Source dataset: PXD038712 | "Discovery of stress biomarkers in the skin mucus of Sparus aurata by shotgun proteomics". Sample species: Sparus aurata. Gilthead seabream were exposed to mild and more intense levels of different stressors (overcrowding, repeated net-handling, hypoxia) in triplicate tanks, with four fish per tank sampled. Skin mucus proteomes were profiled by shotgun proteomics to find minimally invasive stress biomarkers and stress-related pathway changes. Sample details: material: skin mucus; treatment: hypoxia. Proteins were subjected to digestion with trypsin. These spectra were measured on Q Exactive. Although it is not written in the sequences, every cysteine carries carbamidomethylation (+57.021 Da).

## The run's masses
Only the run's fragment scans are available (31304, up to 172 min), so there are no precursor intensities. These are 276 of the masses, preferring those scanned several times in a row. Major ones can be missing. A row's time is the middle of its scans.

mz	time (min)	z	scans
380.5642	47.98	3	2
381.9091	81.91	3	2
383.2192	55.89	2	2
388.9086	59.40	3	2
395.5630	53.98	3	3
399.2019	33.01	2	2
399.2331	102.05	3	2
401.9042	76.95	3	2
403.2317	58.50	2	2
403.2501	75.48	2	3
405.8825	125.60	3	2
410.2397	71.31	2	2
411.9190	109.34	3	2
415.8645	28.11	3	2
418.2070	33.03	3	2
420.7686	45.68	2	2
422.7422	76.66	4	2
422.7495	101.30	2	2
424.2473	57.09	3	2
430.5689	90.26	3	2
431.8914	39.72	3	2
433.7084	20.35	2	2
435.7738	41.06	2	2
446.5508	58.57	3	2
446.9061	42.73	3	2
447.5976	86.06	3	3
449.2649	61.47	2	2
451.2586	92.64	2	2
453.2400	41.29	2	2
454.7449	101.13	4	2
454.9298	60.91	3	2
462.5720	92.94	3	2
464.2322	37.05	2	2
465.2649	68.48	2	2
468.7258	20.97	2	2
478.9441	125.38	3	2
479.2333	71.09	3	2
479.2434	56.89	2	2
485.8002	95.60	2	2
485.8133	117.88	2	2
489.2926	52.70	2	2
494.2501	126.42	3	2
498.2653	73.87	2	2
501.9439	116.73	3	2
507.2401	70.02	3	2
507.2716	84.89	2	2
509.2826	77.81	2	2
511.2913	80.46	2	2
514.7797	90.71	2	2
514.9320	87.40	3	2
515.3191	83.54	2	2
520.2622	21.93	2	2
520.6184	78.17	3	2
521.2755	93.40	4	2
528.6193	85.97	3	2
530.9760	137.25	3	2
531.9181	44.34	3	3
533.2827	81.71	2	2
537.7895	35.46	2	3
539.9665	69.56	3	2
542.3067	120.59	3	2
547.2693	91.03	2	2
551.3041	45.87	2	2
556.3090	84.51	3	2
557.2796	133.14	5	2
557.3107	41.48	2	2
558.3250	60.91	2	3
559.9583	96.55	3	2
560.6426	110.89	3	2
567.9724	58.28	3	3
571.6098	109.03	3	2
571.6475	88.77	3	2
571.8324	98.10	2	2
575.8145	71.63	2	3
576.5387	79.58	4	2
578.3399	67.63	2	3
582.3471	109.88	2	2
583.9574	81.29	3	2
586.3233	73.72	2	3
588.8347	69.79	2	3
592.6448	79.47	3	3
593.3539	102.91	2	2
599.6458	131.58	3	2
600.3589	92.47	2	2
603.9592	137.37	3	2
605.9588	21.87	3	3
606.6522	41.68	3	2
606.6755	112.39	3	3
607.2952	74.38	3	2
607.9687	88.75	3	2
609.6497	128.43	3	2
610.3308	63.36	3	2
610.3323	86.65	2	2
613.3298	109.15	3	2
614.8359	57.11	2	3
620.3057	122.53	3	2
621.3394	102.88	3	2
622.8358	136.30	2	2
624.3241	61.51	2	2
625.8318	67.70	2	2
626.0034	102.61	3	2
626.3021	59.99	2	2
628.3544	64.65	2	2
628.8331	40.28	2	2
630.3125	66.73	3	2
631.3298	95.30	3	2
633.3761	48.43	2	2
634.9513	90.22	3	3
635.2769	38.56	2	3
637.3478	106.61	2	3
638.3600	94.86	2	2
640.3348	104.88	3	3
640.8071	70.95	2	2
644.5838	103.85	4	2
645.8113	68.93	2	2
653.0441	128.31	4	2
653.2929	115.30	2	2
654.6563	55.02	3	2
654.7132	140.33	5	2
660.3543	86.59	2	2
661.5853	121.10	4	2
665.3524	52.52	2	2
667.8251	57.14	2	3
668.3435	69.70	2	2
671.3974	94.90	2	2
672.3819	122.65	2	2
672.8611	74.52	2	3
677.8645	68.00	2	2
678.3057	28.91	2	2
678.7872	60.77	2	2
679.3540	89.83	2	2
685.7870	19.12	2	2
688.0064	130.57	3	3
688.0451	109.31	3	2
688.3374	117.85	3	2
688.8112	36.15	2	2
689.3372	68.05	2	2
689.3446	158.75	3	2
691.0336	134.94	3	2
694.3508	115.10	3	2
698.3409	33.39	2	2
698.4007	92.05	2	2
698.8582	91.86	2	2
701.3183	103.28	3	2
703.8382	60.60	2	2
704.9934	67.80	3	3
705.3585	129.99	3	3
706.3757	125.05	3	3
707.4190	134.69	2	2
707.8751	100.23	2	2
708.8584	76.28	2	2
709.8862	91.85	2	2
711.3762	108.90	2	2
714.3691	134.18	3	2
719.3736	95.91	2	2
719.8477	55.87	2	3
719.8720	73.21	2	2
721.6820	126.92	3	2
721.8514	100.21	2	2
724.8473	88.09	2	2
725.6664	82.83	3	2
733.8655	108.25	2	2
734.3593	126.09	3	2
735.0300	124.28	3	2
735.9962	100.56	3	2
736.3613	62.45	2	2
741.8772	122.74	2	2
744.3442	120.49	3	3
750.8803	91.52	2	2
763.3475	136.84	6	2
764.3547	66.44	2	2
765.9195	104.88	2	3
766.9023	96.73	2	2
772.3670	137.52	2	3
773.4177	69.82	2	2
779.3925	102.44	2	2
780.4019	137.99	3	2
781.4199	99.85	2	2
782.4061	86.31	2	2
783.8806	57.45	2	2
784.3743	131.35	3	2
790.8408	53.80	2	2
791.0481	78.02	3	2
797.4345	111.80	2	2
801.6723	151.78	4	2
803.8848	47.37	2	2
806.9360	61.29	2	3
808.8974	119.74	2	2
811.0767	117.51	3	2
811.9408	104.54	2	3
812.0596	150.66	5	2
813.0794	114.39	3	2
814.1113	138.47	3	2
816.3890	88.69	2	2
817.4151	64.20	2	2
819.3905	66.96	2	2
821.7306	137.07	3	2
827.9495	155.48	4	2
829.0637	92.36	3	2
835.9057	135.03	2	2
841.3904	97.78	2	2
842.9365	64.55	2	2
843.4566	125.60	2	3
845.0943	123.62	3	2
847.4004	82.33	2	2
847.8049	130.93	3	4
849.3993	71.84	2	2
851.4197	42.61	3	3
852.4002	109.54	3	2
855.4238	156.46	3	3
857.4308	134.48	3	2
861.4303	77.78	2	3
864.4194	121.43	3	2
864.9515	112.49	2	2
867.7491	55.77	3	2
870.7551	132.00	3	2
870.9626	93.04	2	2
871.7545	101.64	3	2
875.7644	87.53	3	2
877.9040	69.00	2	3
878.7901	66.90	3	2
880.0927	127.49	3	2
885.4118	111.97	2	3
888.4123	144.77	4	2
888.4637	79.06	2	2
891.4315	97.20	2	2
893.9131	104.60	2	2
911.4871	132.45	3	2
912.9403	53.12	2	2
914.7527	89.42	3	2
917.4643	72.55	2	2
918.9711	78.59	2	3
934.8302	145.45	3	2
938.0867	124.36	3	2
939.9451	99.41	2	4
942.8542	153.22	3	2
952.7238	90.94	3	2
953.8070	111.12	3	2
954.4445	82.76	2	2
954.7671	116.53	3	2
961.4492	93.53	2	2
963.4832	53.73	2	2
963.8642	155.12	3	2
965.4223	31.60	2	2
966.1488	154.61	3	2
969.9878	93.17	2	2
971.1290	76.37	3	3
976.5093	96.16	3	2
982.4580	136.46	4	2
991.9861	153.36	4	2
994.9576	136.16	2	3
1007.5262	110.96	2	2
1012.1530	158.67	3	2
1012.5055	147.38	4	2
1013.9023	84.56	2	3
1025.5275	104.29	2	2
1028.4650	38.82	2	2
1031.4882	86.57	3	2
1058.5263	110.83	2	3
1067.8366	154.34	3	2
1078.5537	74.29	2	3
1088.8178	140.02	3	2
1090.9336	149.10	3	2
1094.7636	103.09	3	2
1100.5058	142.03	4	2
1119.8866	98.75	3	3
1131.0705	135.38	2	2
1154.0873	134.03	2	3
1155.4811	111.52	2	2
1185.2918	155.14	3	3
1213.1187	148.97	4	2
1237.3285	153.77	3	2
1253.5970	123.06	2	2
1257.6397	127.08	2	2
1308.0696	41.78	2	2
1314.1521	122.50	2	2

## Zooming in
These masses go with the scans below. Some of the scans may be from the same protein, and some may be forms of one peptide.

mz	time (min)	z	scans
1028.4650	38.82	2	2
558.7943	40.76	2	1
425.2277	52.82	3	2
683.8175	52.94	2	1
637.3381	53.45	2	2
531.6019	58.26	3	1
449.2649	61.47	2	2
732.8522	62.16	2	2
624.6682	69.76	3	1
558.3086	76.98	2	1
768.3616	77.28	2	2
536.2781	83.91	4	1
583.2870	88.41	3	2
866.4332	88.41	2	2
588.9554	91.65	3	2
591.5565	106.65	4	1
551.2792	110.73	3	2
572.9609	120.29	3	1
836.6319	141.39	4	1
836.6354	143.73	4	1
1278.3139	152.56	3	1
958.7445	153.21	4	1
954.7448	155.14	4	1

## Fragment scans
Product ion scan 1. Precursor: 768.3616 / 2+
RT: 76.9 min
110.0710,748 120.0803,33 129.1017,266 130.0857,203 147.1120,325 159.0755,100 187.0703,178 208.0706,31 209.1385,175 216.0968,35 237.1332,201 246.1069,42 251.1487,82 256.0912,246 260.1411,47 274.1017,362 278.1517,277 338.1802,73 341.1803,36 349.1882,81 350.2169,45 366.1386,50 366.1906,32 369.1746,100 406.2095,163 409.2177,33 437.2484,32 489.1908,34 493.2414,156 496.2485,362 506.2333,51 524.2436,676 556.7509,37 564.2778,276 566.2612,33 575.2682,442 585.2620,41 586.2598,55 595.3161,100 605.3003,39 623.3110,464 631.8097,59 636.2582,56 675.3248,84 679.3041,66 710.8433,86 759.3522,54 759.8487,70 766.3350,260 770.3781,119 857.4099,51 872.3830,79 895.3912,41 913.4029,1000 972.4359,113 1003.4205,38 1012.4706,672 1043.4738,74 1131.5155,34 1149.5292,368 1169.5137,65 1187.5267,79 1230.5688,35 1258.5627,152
Assignment: DASLHVFSDASGAMK - confident
From: a variant or close relative of Scinderin like a (scinla, A0A671V0U3)
Peak labels: 110.0710 immonium H, 120.0803 immonium F, 129.1017 y1-H2O, 130.0857 y1-NH3, 147.1120 y1, 159.0755 a2, 187.0703 b2, 209.1385 HV-CO internal, 216.0968 ASG internal, 237.1332 HV internal, 246.1069 a3, 251.1487 LH internal, 256.0912 b3-H2O, 260.1411 y2-H2O, 274.1017 b3, 278.1517 y2, 338.1802 SLH internal, 349.1882 y3, 350.2169 LHV internal, 369.1746 b4-H2O, 406.2095 y4, 409.2177 ASLH internal, 437.2484 SLHV internal, 493.2414 y5, 496.2485 a5, 506.2333 b5-H2O, 524.2436 b5, 556.7509 b11-H2O(2+), 564.2778 y6, 566.2612 y11-H2O(2+), 575.2682 y11(2+), 585.2620 b12-H2O(2+), 595.3161 a6, 605.3003 b6-H2O, 623.3110 b6, 631.8097 y12(2+), 675.3248 y13(2+), 679.3041 y7, 710.8433 y14(2+), 759.3522 precursor-H2O(2+), 759.8487 precursor-NH3(2+), 766.3350 y8, 770.3781 b7, 857.4099 b8, 895.3912 y9-H2O, 913.4029 y9, 972.4359 b9, 1012.4706 y10, 1043.4738 b10, 1131.5155 y11-H2O, 1149.5292 y11, 1169.5137 b12-H2O, 1187.5267 b12, 1230.5688 a13, 1258.5627 b13

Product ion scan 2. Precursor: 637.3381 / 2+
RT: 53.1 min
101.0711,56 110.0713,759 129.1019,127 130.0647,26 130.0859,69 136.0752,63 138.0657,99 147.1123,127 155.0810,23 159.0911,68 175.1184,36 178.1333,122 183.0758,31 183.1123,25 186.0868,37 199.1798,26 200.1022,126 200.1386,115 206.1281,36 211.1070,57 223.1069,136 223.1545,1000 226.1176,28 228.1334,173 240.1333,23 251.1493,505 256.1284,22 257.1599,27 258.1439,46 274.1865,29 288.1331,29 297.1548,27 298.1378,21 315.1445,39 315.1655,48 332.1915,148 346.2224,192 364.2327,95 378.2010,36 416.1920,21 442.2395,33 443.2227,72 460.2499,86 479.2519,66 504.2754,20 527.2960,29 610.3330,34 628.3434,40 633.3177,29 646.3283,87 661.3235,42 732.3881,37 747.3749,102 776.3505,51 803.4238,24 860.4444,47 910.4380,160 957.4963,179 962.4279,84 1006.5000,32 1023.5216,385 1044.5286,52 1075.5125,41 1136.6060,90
Assignment: HIIYTWQGQK - confident
From: Scinderin like a (scinla, A0A671V0U3)
Peak labels: 101.0711 immonium Q, 110.0713 immonium H, 129.1019 y1-H2O, 130.0859 y1-NH3, 136.0752 immonium Y, 147.1123 y1, 159.0911 immonium W, 186.0868 QG internal, 223.1545 a2, 251.1493 b2, 257.1599 y2-H2O, 258.1439 y2-NH3, 288.1331 TW internal, 315.1445 WQ internal, 315.1655 y3-NH3, 332.1915 y3, 346.2224 b3-H2O, 364.2327 b3, 378.2010 IYT internal, 416.1920 TWQ internal, 442.2395 y4-H2O, 443.2227 y4-NH3, 460.2499 y4, 527.2960 b4, 610.3330 b5-H2O, 628.3434 b5, 646.3283 y5, 747.3749 y6, 910.4380 y7, 1006.5000 y8-NH3, 1023.5216 y8, 1136.6060 y9

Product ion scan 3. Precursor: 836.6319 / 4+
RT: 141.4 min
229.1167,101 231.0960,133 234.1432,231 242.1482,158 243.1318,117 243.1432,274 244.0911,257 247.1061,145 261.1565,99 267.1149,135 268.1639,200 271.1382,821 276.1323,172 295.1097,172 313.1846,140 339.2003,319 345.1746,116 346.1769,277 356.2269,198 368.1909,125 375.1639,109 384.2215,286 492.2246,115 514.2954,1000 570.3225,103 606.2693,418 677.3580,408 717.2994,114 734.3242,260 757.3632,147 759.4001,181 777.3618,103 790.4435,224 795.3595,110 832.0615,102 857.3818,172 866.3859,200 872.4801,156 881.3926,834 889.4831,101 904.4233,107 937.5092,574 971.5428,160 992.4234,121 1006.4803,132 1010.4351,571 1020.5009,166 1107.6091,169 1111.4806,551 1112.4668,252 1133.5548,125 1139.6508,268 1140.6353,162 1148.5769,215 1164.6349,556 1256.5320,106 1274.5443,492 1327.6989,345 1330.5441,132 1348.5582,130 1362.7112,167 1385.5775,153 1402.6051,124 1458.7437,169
Assignment: GAAAIFMM(ox)QLDDHLGGSPIQYTEFQNEESK - possible or GAAAIFM(ox)MQLDDHLGGSPIQYTEFQNEESK - possible
From: Scinderin like a (scinla, A0A671V0U3)
Peak labels, taking the likeliest candidate: 234.1432 y2, 243.1432 a4, 271.1382 b4, 339.2003 PIQ internal, 345.1746 y3-H2O, 356.2269 a5, 384.2215 b5, 492.2246 y4, 606.2693 y5, 717.2994 y6-NH3, 734.3242 y6, 857.3818 b17-H2O(2+), 866.3859 b17(2+), 881.3926 y7, 992.4234 y8-H2O, 1010.4351 y8, 1111.4806 y9, 1256.5320 y10-H2O, 1274.5443 y10, 1385.5775 y11-NH3, 1402.6051 y11

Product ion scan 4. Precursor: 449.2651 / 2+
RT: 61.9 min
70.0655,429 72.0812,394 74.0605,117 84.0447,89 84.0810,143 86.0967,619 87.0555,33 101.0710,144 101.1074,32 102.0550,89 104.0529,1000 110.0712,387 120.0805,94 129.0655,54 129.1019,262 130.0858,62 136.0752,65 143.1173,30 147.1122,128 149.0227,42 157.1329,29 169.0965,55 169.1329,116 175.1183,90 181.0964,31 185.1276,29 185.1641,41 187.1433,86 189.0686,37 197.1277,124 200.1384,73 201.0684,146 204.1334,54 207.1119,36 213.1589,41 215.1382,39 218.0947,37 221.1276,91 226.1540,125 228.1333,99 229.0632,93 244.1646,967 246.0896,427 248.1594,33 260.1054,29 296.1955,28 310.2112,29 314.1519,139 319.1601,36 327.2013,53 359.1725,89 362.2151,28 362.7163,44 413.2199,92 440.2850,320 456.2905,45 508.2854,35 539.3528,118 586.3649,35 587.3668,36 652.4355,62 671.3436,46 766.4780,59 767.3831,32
Assignment: MNIVPVPK - confident
From: Scinderin like a (scinla, A0A671V0U3)
Peak labels: 70.0655 immonium P, 72.0812 immonium V, 84.0810 immonium K-NH3, 86.0967 immonium L/I, 87.0555 immonium N, 101.1074 immonium K, 104.0529 immonium M, 129.1019 y1-H2O, 130.0858 y1-NH3, 147.1122 y1, 169.1329 VP-CO internal, 185.1641 IV-CO internal, 197.1277 VP internal, 200.1384 NI-CO internal, 213.1589 IV internal, 218.0947 a2, 226.1540 y2-H2O, 228.1333 NI internal, 229.0632 b2-NH3, 244.1646 y2, 246.0896 b2, 296.1955 VPV internal, 310.2112 IVP internal, 327.2013 NIV internal, 359.1725 b3, 440.2850 y4, 539.3528 y5, 652.4355 y6, 766.4780 y7

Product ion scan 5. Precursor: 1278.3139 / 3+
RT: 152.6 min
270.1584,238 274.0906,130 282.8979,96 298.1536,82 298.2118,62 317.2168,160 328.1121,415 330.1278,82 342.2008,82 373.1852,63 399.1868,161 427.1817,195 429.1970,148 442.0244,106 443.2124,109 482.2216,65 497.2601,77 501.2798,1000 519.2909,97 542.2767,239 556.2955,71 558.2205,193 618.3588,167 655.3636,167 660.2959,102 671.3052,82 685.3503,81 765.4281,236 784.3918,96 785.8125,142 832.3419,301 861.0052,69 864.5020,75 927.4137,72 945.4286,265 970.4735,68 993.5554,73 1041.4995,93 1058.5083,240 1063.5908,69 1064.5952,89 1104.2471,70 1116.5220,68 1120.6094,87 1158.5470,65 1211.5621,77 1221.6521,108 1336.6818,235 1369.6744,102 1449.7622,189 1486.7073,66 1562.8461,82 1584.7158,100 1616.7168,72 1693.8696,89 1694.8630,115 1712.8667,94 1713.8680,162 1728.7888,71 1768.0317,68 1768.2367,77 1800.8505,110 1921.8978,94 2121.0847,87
Assignment: LIAEEVPGEFTQGDLLPDDVMILDTGAQ(deam)VFVW(ox)IGK - likely
From: Scinderin like a (scinla, A0A671V0U3), if the peptide is right
Peak labels: 298.2118 b3, 317.2168 y3, 501.2798 y4-H2O, 519.2909 y4, 556.2955 b5, 618.3588 y5, 655.3636 b6, 765.4281 y6, 864.5020 y7, 1486.7073 b14, 1694.8630 y15, 1712.8667 b16, 1713.8680 b16+i

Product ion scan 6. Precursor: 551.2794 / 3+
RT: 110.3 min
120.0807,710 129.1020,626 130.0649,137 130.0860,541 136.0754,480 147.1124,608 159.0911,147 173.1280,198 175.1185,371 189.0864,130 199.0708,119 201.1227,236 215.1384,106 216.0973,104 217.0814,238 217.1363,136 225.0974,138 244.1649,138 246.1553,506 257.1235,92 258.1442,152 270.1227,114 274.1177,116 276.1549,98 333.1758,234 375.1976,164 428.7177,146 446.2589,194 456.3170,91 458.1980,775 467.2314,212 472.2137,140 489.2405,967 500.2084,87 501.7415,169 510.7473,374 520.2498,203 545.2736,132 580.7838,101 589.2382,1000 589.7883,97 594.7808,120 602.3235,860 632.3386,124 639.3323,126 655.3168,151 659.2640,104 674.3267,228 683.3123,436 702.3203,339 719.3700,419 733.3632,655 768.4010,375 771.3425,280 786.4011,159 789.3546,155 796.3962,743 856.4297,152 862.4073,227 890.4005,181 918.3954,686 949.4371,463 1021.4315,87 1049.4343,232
Assignment: ERSFYLHSWLGEK - confident
From: Scinderin like a (scinla, A0A671V0U3)
Peak labels: 120.0807 immonium F, 129.1020 y1-H2O, 130.0860 y1-NH3, 136.0754 immonium Y, 147.1124 y1, 159.0911 immonium W, 258.1442 y2-H2O, 276.1549 y2, 333.1758 y3, 428.7177 y7(2+), 446.2589 y4, 467.2314 b7(2+), 501.7415 b8-H2O(2+), 510.7473 b8(2+), 520.2498 b4, 545.2736 precursor-H2O(3+), 594.7808 b9-H2O(2+), 632.3386 y5, 655.3168 a5, 683.3123 b5, 719.3700 y6, 768.4010 a6, 796.3962 b6, 856.4297 y7
Probable second peptide in the scan: ARDDMISEMLNEAR (3+, m/z 550.92): 175.1185 y1, 246.1553 y2, 375.1976 y3, 458.1980 b4, 489.2405 y4, 589.2382 b5, 602.3235 y5, 702.3203 b6, 733.3632 y6, 789.3546 b7, 862.4073 y7, 918.3954 b8, 949.4371 y8, 1049.4343 b9

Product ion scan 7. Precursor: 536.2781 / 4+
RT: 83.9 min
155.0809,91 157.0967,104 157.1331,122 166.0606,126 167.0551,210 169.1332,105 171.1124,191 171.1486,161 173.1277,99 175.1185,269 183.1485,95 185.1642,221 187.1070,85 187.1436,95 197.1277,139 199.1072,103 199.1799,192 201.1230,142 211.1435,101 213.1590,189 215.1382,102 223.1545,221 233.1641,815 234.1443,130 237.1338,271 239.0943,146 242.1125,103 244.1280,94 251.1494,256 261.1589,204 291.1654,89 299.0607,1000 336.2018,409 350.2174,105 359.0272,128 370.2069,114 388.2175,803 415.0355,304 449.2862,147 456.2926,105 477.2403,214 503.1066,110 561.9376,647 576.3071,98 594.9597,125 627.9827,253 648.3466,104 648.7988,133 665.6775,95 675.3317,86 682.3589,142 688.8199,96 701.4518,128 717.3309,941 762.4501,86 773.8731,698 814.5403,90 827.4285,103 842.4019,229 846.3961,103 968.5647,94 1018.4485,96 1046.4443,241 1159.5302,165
Assignment: FLVVHLGGTSREGGQSEPGSK - confident
From: Scinderin like a (scinla, A0A671V0U3)
Peak labels: 233.1641 a2, 234.1443 y2, 242.1125 PGS internal, 261.1589 b2, 291.1654 y3, 336.2018 VVH internal, 350.2174 VHL internal, 370.2069 y4-H2O, 388.2175 y4, 449.2862 LVVH internal, 561.9376 y17(3+), 594.9597 y18(3+), 627.9827 y19(3+), 665.6775 y20(3+), 688.8199 y14(2+), 717.3309 y15(2+), 773.8731 y16(2+), 842.4019 y17(2+), 846.3961 y9

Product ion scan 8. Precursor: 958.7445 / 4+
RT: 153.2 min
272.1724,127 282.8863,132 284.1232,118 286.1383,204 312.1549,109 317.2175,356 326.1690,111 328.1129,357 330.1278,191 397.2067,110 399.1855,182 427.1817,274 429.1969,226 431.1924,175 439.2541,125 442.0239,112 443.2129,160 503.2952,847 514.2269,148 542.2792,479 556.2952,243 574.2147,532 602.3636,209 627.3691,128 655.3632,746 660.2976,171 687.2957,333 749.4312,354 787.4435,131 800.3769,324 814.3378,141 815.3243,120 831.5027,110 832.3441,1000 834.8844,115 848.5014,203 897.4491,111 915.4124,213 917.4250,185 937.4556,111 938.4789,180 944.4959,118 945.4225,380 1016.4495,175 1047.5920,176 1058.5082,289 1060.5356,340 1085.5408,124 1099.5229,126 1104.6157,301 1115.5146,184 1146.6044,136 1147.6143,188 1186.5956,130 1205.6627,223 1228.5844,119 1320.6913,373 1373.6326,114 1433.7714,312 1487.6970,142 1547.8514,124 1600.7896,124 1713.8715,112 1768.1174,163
Assignment: LIAEEVPGEFTQGDLLPDDVM(ox)ILDTGAQVFVWIGK - probable
From: Scinderin like a (scinla, A0A671V0U3)
Peak labels: 284.1232 PGE internal, 286.1383 GDL internal, 317.2175 y3, 326.1690 EVP internal, 328.1129 PDD internal, 330.1278 AEE internal, 427.1817 PDDV internal, 429.1969 AEEV internal, 431.1924 PGEF internal, 439.2541 DLLP internal, 443.2129 IAEE internal, 503.2952 y4, 556.2952 b5, 574.2147 PDDVM(ox) internal, 602.3636 y5, 627.3691 a6, 655.3632 b6, 660.2976 PGEFTQ internal, 687.2957 PDDVM(ox)I internal, 749.4312 y6, 848.5014 y7, 938.4789 b9, 1047.5920 y9, 1060.5356 y19(2+), 1085.5408 b10, 1104.6157 y10, 1186.5956 b11, 1205.6627 y11, 1320.6913 y12, 1433.7714 y13

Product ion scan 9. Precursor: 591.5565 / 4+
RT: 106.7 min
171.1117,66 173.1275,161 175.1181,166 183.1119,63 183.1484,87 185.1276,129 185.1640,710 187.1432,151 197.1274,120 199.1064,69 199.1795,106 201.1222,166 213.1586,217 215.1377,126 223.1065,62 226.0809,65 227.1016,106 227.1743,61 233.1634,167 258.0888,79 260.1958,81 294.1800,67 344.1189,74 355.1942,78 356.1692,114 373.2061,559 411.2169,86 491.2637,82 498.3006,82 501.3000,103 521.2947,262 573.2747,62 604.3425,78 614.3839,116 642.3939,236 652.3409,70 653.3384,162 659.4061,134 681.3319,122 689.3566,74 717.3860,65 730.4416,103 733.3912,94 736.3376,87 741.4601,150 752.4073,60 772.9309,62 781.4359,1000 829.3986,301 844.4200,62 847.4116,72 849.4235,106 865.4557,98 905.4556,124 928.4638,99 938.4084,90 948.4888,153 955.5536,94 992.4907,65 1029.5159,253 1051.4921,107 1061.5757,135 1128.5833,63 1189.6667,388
Assignment: ALAFHPVEPCLVTVSEDHTLK - probable
From: Striatin-3 (STRN3, A0A671UCZ8)
Peak labels: 185.1276 b2, 260.1958 y2, 498.3006 y4, 829.3986 y7, 865.4557 b8, 928.4638 y8, 1029.5159 y9, 1128.5833 y10
Probable second peptide in the scan: IVPFRGDYLVLKPEK (3+, m/z 592.01): 213.1586 b2, 373.2061 y3, 501.3000 y4, 614.3839 y5, 948.4888 b8, 1061.5757 b9

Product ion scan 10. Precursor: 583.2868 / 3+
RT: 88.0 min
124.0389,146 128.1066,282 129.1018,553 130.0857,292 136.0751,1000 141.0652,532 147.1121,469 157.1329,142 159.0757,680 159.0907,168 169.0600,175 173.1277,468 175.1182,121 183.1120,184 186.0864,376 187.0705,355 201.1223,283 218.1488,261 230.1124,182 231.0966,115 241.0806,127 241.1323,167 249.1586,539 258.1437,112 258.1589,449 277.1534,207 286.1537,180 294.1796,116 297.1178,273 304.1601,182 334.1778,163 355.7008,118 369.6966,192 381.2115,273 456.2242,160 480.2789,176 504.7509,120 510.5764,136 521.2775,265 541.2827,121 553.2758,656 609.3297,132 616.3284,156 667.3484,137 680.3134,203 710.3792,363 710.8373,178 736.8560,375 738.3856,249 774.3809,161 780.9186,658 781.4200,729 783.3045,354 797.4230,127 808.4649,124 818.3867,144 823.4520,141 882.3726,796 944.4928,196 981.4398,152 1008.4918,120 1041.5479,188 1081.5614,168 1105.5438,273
Assignment: VTQGQEPPHFVSM(ox)FK - confident
From: Scinderin like a (scinla, A0A671V0U3)
Peak labels: 129.1018 y1-H2O, 130.0857 y1-NH3, 147.1121 y1, 173.1277 a2, 183.1120 b2-H2O, 201.1223 b2, 277.1534 y2-NH3, 294.1796 y2, 456.2242 y7(2+), 504.7509 y8(2+), 521.2775 y9-CH4SO(2+), 553.2758 y9(2+), 710.3792 y6-CH4SO, 774.3809 y6, 944.4928 y8-CH4SO, 1008.4918 y8, 1041.5479 y9-CH4SO, 1105.5438 y9

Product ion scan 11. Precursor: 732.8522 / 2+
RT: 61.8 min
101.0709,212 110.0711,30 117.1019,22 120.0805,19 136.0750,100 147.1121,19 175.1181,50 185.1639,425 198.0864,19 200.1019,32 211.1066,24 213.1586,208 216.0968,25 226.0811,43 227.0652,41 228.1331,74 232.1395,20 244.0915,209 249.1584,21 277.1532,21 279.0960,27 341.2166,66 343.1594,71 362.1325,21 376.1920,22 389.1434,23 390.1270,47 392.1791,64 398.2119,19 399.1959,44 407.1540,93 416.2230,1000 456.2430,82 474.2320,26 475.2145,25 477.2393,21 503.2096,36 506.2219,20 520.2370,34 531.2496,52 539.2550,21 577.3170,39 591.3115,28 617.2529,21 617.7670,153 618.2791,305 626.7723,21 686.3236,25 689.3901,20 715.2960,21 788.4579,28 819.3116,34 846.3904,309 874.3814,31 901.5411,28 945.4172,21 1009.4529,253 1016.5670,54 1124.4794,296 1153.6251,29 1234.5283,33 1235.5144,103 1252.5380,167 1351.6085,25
Assignment: IVQDYLDSDPSGR - confident
From: Scinderin like a (scinla, A0A671V0U3)
Peak labels: 101.0709 immonium Q, 136.0750 immonium Y, 175.1181 y1, 185.1639 a2, 213.1586 b2, 216.0968 QD-CO internal, 228.1331 VQ internal, 232.1395 y2, 244.0915 QD internal, 249.1584 YL-CO internal, 277.1532 YL internal, 279.0960 DY internal, 341.2166 b3, 343.1594 VQD internal, 392.1791 DYL internal, 398.2119 y4-H2O, 399.1959 y4-NH3, 407.1540 QDY internal, 416.2230 y4, 456.2430 b4, 506.2219 VQDY internal, 520.2370 QDYL internal, 531.2496 y5, 617.7670 y11-H2O(2+), 618.2791 y6, 626.7723 y11(2+), 715.2960 y7-H2O, 846.3904 y8, 1009.4529 y9, 1124.4794 y10, 1234.5283 y11-H2O, 1235.5144 y11-NH3, 1252.5380 y11, 1351.6085 y12

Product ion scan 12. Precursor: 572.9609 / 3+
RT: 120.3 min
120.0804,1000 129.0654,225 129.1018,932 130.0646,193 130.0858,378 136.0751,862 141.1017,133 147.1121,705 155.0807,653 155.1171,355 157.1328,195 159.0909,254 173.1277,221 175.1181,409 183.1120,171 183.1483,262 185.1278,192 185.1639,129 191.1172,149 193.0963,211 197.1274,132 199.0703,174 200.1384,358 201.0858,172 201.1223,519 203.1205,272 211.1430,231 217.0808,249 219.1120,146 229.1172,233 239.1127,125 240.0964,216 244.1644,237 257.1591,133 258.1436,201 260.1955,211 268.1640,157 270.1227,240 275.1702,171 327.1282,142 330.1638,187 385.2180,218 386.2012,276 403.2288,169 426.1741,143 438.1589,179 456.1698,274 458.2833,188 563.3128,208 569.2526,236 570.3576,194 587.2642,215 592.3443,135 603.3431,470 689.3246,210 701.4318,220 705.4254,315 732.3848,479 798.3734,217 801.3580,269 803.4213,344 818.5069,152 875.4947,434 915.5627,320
Assignment: EQSELVDLAESIQQK - confident
From: Conserved oligomeric Golgi complex subunit 3 (COG3, A0A671TR37)
Peak labels: 129.1018 y1-H2O, 130.0858 y1-NH3, 147.1121 y1, 240.0964 b2-H2O, 257.1591 y2-H2O, 258.1436 y2-NH3, 275.1702 y2, 327.1282 b3-H2O, 330.1638 SEL internal, 385.2180 y3-H2O, 386.2012 y3-NH3, 403.2288 y3, 456.1698 b4-H2O, 569.2526 b5-H2O, 587.2642 b5, 603.3431 y5, 732.3848 y6, 801.3580 b7, 803.4213 y7

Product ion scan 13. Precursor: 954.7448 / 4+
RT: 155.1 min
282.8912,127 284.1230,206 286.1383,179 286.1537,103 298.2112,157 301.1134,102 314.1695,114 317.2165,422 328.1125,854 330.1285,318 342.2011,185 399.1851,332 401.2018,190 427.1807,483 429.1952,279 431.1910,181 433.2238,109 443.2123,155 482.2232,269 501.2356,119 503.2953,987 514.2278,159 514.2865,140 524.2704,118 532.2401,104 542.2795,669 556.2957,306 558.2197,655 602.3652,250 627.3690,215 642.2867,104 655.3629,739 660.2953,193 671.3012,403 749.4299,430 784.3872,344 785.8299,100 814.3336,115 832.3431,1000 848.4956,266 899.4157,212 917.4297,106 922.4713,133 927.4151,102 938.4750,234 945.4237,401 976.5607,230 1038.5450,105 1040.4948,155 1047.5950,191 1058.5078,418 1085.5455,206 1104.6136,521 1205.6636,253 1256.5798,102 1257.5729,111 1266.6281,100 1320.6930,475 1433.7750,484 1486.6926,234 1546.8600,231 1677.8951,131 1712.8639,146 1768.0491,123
Compared with scan 8, this peptide measures about 16.00 Da lighter. Recurring here: scan 8's y5, y6, y7, y9, y10, y11, y12 and y13.
Assignment: LIAEEVPGEFTQGDLLPDDVMILDTGAQVFVWIGK - confident
From: Scinderin like a (scinla, A0A671V0U3)
Peak labels: 284.1230 PGE internal, 286.1383 GDL internal, 298.2112 b3, 301.1134 QGD internal, 314.1695 IAE internal, 317.2165 y3, 328.1125 PDD internal, 330.1285 AEE internal, 342.2011 DLL internal, 427.1807 PDDV internal, 429.1952 AEEV internal, 431.1910 PGEF internal, 433.2238 FVW internal, 443.2123 IAEE internal, 503.2953 y4, 532.2401 PGEFT internal, 556.2957 b5, 558.2197 PDDVM internal, 602.3652 y5, 627.3690 a6, 655.3629 b6, 660.2953 PGEFTQ internal, 671.3012 PDDVMI internal, 749.4299 y6, 848.4956 y7, 938.4750 b9, 976.5607 y8, 1047.5950 y9, 1085.5455 b10, 1104.6136 y10, 1205.6636 y11, 1320.6930 y12, 1433.7750 y13, 1486.6926 b14, 1546.8600 y14, 1677.8951 y15, 1712.8639 b16

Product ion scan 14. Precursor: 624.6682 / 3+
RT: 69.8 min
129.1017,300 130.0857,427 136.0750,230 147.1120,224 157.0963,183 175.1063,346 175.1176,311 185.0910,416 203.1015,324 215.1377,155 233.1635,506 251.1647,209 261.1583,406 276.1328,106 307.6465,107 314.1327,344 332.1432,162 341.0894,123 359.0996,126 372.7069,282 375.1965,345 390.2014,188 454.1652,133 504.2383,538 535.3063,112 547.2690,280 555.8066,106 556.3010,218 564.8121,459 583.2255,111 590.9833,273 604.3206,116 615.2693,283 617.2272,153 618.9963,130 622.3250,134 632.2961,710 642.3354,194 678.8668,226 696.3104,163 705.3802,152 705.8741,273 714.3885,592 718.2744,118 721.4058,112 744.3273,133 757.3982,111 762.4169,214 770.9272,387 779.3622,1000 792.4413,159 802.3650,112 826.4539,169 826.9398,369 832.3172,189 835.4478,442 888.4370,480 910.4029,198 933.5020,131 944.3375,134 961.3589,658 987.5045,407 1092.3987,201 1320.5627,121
Assignment: TTELAIDIRDNELRGR - confident
From: Scinderin like a (scinla, A0A671V0U3)
Peak labels: 175.1063 a2, 175.1176 y1, 185.0910 b2-H2O, 203.1015 b2, 251.1647 y4(2+), 314.1327 b3-H2O, 332.1432 b3, 372.7069 y6(2+), 555.8066 y9-H2O(2+), 556.3010 y9-NH3(2+), 564.8121 y9(2+), 590.9833 y15(3+), 618.9963 precursor-NH3(3+), 622.3250 y10(2+), 678.8668 y11(2+), 705.3802 y12-H2O(2+), 705.8741 y12-NH3(2+), 714.3885 y12(2+), 762.4169 y13-NH3(2+), 770.9272 y13(2+), 826.9398 y14-NH3(2+), 835.4478 y14(2+)

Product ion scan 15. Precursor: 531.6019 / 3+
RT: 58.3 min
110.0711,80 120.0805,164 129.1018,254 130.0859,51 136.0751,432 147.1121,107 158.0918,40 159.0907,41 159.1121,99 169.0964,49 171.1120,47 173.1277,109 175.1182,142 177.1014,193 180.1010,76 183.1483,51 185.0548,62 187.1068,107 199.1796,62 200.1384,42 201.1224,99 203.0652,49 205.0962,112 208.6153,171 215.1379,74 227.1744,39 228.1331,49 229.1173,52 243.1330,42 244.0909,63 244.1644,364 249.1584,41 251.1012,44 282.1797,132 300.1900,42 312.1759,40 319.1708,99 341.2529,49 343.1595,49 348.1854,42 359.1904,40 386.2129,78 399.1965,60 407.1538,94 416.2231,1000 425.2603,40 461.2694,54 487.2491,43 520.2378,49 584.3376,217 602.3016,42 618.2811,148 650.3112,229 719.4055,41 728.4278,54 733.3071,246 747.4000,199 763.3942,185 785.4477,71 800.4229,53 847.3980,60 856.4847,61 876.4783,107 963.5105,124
Against scan 11, this peptide measures about 128.09 Da heavier. Recurring here: that scan's y1, y4 and y6. Shifted by that mass: scan 11's b2 to 341.2529 (b3 here), b4 to 584.3376 (b5 here).
Assignment: KIVQDYLDSDPSGR - confident
From: Scinderin like a (scinla, A0A671V0U3)
Peak labels: 136.0751 immonium Y, 158.0918 y1-NH3, 175.1182 y1, 208.6153 y4(2+), 319.1708 y3, 341.2529 b3, 343.1595 VQD internal, 399.1965 y4-NH3, 407.1538 QDY internal, 416.2231 y4, 520.2378 QDYL internal, 584.3376 b5, 618.2811 y6, 719.4055 a6, 733.3071 y7, 747.4000 b6

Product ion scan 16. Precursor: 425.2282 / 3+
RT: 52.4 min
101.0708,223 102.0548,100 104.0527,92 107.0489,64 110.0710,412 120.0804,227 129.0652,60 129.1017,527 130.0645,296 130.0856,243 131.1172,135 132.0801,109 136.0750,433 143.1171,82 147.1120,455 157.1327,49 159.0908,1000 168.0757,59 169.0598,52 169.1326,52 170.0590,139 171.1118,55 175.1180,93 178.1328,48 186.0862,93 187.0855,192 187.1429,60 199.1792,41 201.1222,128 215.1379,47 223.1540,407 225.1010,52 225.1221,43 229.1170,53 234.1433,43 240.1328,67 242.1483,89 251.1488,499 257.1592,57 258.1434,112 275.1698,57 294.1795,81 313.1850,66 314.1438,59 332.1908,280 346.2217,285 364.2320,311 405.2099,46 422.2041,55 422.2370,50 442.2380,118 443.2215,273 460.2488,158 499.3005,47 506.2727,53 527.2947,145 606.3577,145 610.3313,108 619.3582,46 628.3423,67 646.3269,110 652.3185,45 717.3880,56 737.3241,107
Same neutral mass as scan 2, in a different charge state. Shared peaks include scan 2's b2, b3, b4, b5, y1, y3, y4 and y5.
Assignment: HIIYTWQGQK - confident
From: Scinderin like a (scinla, A0A671V0U3)
Peak labels: 101.0708 immonium Q, 110.0710 immonium H, 129.1017 y1-H2O, 130.0856 y1-NH3, 136.0750 immonium Y, 147.1120 y1, 159.0908 immonium W, 186.0862 QG internal, 223.1540 a2, 251.1488 b2, 257.1592 y2-H2O, 258.1434 y2-NH3, 275.1698 y2, 314.1438 QGQ internal, 332.1908 y3, 346.2217 b3-H2O, 364.2320 b3, 442.2380 y4-H2O, 443.2215 y4-NH3, 460.2488 y4, 499.3005 a4, 527.2947 b4, 610.3313 b5-H2O, 628.3423 b5, 646.3269 y5

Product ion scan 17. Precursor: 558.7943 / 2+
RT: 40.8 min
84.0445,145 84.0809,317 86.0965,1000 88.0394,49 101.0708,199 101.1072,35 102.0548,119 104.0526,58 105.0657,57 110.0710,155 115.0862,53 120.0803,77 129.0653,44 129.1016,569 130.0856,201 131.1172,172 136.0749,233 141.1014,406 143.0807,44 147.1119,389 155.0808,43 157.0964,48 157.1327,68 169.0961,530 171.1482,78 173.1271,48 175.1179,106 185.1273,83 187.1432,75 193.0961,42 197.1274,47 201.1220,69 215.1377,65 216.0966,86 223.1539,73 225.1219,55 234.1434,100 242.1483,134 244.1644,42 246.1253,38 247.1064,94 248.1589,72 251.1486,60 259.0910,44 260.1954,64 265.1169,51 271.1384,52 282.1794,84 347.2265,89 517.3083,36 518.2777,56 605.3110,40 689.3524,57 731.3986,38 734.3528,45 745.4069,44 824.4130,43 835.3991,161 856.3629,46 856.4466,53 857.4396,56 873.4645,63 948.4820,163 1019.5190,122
Assignment: PALTEEELSK - confident
From: Eukaryotic translation initiation factor 4 gamma 1 (EIF4G1, A0A671XZG8)
Peak labels: 84.0445 immonium E-H2O, 84.0809 immonium K-NH3, 86.0965 immonium L/I, 101.1072 immonium K, 102.0548 immonium E, 129.1016 y1-H2O, 130.0856 y1-NH3, 141.1014 a2, 147.1119 y1, 157.1327 AL-CO internal, 169.0961 b2, 173.1271 LS-CO internal, 185.1273 AL internal, 187.1432 LT-CO internal, 197.1274 LT-H2O internal, 201.1220 LS internal, 215.1377 LT internal, 234.1434 y2, 259.0910 EE internal, 282.1794 b3, 347.2265 y3, 605.3110 y5, 734.3528 y6, 835.3991 y7, 948.4820 y8, 1019.5190 y9

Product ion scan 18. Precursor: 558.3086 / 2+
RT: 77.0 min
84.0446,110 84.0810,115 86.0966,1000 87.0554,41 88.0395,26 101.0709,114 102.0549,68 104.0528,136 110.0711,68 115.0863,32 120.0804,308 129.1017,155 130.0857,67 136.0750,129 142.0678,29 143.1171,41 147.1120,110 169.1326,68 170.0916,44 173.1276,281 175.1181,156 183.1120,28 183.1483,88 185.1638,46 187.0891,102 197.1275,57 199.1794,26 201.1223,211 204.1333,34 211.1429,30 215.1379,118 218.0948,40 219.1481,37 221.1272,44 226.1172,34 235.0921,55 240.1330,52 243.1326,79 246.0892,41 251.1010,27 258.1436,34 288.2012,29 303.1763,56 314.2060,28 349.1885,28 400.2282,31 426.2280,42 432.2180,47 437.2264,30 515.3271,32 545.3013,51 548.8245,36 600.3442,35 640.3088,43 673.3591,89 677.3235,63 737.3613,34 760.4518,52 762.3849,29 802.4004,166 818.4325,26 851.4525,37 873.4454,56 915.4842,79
Assignment: SLIEQIEQR - confident
From: Conserved oligomeric Golgi complex subunit 3 (COG3, A0A671TR37)
Peak labels: 84.0446 immonium E-H2O, 86.0966 immonium L/I, 101.0709 immonium Q, 102.0549 immonium E, 173.1276 a2, 175.1181 y1, 183.1120 b2-H2O, 201.1223 b2, 215.1379 IE-CO internal, 243.1326 IE internal, 303.1763 y2, 314.2060 b3, 432.2180 y3, 545.3013 y4, 673.3591 y5, 802.4004 y6, 915.4842 y7

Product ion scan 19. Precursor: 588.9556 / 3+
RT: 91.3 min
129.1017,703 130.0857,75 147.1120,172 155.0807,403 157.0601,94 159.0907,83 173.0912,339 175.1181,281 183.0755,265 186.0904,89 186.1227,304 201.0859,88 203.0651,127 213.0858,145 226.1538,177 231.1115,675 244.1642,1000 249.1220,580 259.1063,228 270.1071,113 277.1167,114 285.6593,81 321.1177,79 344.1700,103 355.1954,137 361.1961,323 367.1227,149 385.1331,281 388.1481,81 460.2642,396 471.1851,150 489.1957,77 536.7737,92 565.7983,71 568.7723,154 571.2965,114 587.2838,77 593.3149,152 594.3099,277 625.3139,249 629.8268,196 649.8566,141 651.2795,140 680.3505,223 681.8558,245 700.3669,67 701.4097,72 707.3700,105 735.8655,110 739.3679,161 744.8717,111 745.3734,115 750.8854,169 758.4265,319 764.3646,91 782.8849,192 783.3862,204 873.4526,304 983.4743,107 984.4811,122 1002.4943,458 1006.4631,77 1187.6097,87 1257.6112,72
Assignment: EFETAGKEDGLQVWR - confident
From: Scinderin like a (scinla, A0A671V0U3)
Peak labels: 159.0907 immonium W, 175.1181 y1, 249.1220 a2, 259.1063 b2-H2O, 277.1167 b2, 344.1700 y2-NH3, 361.1961 y2, 388.1481 b3-H2O, 460.2642 y3, 489.1957 b4-H2O, 565.7983 y9(2+), 571.2965 y4-NH3, 594.3099 y10(2+), 629.8268 y11(2+), 680.3505 y12(2+), 701.4097 y5, 735.8655 y13-H2O(2+), 744.8717 y13(2+), 745.3734 y13(2+)+i, 758.4265 y6, 873.4526 y7, 984.4811 y8-H2O, 1002.4943 y8, 1187.6097 y10

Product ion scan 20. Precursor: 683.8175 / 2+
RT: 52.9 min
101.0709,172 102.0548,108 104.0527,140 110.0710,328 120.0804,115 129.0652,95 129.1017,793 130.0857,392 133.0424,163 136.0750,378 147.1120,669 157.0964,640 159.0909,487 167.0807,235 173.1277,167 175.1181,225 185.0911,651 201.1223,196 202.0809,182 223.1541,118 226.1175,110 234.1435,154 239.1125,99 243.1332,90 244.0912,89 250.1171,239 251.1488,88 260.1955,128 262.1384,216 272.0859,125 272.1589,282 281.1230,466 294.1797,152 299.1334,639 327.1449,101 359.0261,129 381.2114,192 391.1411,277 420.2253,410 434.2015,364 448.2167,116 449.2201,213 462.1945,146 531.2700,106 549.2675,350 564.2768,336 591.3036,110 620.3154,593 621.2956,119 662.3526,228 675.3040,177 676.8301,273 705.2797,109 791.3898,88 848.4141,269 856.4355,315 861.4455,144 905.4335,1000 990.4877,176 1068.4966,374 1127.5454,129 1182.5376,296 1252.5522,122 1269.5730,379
Assignment: PSNYGGEIECIK - confident
From: N-myc-interactor-like (nmi, A0A671VCG4)
Peak labels: 102.0548 immonium E, 129.1017 y1-H2O, 130.0857 y1-NH3, 133.0424 immonium C(cam), 136.0750 immonium Y, 147.1120 y1, 157.0964 a2, 167.0807 b2-H2O, 185.0911 b2, 202.0809 SN internal, 243.1332 EI internal, 244.0912 GGE internal, 260.1955 y2, 281.1230 b3-H2O, 299.1334 b3, 420.2253 y3, 434.2015 a4, 462.1945 b4, 549.2675 y4, 662.3526 y5, 675.3040 precursor-NH3(2+), 705.2797 b7, 791.3898 y6, 848.4141 y7, 905.4335 y8, 1068.4966 y9, 1182.5376 y10, 1252.5522 y11-NH3, 1269.5730 y11

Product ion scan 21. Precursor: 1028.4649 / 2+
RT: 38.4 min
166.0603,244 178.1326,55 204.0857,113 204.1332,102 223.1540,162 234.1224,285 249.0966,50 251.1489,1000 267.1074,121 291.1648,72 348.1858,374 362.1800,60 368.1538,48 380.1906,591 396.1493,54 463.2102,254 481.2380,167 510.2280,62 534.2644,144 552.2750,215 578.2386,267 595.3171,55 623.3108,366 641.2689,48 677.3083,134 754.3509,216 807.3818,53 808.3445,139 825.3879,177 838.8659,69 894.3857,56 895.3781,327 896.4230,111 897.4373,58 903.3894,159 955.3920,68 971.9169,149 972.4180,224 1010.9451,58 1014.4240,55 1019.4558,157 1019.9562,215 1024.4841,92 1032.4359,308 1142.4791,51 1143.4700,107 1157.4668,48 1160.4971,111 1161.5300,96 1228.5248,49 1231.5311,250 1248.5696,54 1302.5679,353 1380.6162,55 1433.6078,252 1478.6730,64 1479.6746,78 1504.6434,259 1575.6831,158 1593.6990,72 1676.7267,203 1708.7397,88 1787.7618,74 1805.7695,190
Assignment: LHETAAMAAQHSMVDDGSGK - confident
From: Scinderin like a (scinla, A0A671V0U3)
Peak labels: 204.1332 y2, 223.1540 a2, 249.0966 HE-H2O internal, 251.1489 b2, 267.1074 HE internal, 291.1648 y3, 348.1858 y4, 362.1800 b3-H2O, 368.1538 HET internal, 380.1906 b3, 463.2102 y5, 481.2380 b4, 534.2644 b5-H2O, 552.2750 b5, 578.2386 y6, 595.3171 a6, 623.3108 b6, 677.3083 y7, 754.3509 b7, 807.3818 b8-H2O, 808.3445 y8, 825.3879 b8, 838.8659 y17(2+), 894.3857 y18-H2O(2+), 895.3781 y9, 896.4230 b9, 903.3894 y18(2+), 971.9169 y19(2+), 972.4180 y19(2+)+i, 1014.4240 y10-H2O, 1019.4558 precursor-H2O(2+), 1019.9562 precursor-H2O(2+)+i, 1024.4841 b10, 1032.4359 y10, 1142.4791 y11-H2O, 1143.4700 y11-NH3, 1160.4971 y11, 1161.5300 b11, 1231.5311 y12, 1248.5696 b12, 1302.5679 y13, 1433.6078 y14, 1478.6730 b14, 1479.6746 b14+i, 1504.6434 y15, 1575.6831 y16, 1593.6990 b15, 1676.7267 y17, 1708.7397 b16, 1787.7618 y18-H2O, 1805.7695 y18

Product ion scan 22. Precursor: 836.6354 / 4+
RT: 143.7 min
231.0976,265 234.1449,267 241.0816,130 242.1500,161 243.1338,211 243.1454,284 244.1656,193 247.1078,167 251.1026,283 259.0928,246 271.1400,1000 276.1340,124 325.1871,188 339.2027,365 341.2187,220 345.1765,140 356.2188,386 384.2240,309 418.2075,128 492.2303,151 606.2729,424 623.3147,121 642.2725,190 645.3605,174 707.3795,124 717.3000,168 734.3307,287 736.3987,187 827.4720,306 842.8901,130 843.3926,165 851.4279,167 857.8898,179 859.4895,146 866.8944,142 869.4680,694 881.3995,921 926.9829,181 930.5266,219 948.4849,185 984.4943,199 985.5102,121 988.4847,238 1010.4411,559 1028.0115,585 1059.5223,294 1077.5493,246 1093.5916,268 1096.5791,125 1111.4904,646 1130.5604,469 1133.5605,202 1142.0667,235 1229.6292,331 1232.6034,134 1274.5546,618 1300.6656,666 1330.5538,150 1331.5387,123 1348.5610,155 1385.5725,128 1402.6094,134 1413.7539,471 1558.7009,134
Assignment: GAAAIFMM(ox)QLDDHLGGSPIQYTEFQNEESK - possible or GAAAIFM(ox)MQLDDHLGGSPIQYTEFQNEESK - possible
From: Scinderin like a (scinla, A0A671V0U3)
Peak labels, taking the likeliest candidate: 234.1449 y2, 243.1454 a4, 271.1400 b4, 339.2027 PIQ internal, 345.1765 y3-H2O, 384.2240 b5, 492.2303 y4, 606.2729 y5, 717.3000 y6-NH3, 734.3307 y6, 857.8898 b17-NH3(2+), 881.3995 y7, 1010.4411 y8, 1111.4904 y9, 1274.5546 y10, 1402.6094 y11

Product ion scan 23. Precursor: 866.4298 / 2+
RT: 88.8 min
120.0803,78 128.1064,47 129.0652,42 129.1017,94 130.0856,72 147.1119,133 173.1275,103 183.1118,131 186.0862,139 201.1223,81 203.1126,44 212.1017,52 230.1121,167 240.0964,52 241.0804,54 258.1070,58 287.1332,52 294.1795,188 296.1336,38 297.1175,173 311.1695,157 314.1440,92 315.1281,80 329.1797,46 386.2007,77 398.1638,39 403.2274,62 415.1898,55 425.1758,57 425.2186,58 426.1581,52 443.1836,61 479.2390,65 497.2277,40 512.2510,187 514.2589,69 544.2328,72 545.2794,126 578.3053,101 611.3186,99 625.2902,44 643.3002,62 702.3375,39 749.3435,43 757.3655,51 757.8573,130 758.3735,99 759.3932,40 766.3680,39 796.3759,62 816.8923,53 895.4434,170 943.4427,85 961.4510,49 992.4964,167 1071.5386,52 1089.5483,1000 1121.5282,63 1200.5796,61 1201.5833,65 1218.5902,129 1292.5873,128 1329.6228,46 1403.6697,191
Compared with scan 10, the neutral mass is about 15.99 Da lighter. The peaks in common include scan 10's b2, y1 and y2. Shifted by that mass, divided by the ion's charge: that scan's y8 to 992.4964, y9 to 1089.5483, y9(2+) to 545.2794.
Assignment: VTQGQEPPHFVSMFK - confident
From: Scinderin like a (scinla, A0A671V0U3)
Peak labels: 120.0803 immonium F, 129.1017 y1-H2O, 130.0856 y1-NH3, 147.1119 y1, 173.1275 a2, 183.1118 b2-H2O, 186.0862 QG internal, 201.1223 b2, 212.1017 TQ-H2O internal, 230.1121 TQ internal, 240.0964 QE-H2O internal, 258.1070 QE internal, 287.1332 TQG internal, 294.1795 y2, 297.1175 GQE-H2O internal, 311.1695 b3-H2O, 314.1440 QGQ internal, 315.1281 GQE internal, 329.1797 b3, 386.2007 b4, 415.1898 TQGQ internal, 425.2186 y3, 443.1836 QGQE internal, 479.2390 PPHF internal, 497.2277 b5-NH3, 512.2510 y4, 514.2589 b5, 545.2794 y9(2+), 578.3053 PPHFV internal, 611.3186 y5, 625.2902 b6-H2O, 643.3002 b6, 702.3375 y12(2+), 757.3655 y13-H2O(2+), 757.8573 y13-NH3(2+), 766.3680 y13(2+), 816.8923 y14(2+), 895.4434 y7, 992.4964 y8, 1071.5386 y9-H2O, 1089.5483 y9, 1121.5282 b10, 1200.5796 y10-H2O, 1201.5833 y10-H2O+i, 1218.5902 y10, 1329.6228 y11-NH3, 1403.6697 y12

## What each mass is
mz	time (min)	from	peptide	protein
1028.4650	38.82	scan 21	LHETAAMAAQHSMVDDGSGK	scinla
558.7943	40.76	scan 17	PALTEEELSK	EIF4G1
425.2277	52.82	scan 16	HIIYTWQGQK	scinla
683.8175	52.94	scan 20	PSNYGGEIECIK	nmi
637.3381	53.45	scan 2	HIIYTWQGQK	scinla
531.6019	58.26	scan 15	KIVQDYLDSDPSGR	scinla
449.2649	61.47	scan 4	MNIVPVPK	scinla
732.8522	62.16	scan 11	IVQDYLDSDPSGR	scinla
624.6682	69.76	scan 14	TTELAIDIRDNELRGR	scinla
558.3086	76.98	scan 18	SLIEQIEQR	COG3
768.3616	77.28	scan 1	DASLHVFSDASGAMK	a variant or close relative of scinla
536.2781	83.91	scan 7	FLVVHLGGTSREGGQSEPGSK	scinla
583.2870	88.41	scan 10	VTQGQEPPHFVSM(ox)FK	scinla
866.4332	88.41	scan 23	VTQGQEPPHFVSMFK	scinla
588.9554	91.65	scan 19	EFETAGKEDGLQVWR	scinla
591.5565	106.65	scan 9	ALAFHPVEPCLVTVSEDHTLK	STRN3
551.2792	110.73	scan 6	ERSFYLHSWLGEK	scinla
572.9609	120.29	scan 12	EQSELVDLAESIQQK	COG3
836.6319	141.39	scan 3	GAAAIFMM(ox)QLDDHLGGSPIQYTEFQNEESK (site uncertain)	scinla
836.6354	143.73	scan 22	GAAAIFMM(ox)QLDDHLGGSPIQYTEFQNEESK (site uncertain)	scinla
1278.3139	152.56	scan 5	LIAEEVPGEFTQGDLLPDDVMILDTGAQ(deam)VFVW(ox)IGK (uncertain)	scinla, if the peptide is right
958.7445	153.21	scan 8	LIAEEVPGEFTQGDLLPDDVM(ox)ILDTGAQVFVWIGK	scinla
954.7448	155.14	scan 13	LIAEEVPGEFTQGDLLPDDVMILDTGAQVFVWIGK	scinla

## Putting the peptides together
- Scans 1, 2, 3, 4, 6, 7, 8, 10, 11, 13, 14, 15, 16, 19, 21, 22 and 23: 13 peptides of Scinderin like a (scinla, A0A671V0U3) or of its close relatives. Scan 5 may belong here too.
- Scans 12 and 18: 2 peptides of Conserved oligomeric Golgi complex subunit 3 (COG3, A0A671TR37). These scans cover residues 180-194 and 307-315 of its 825 residues.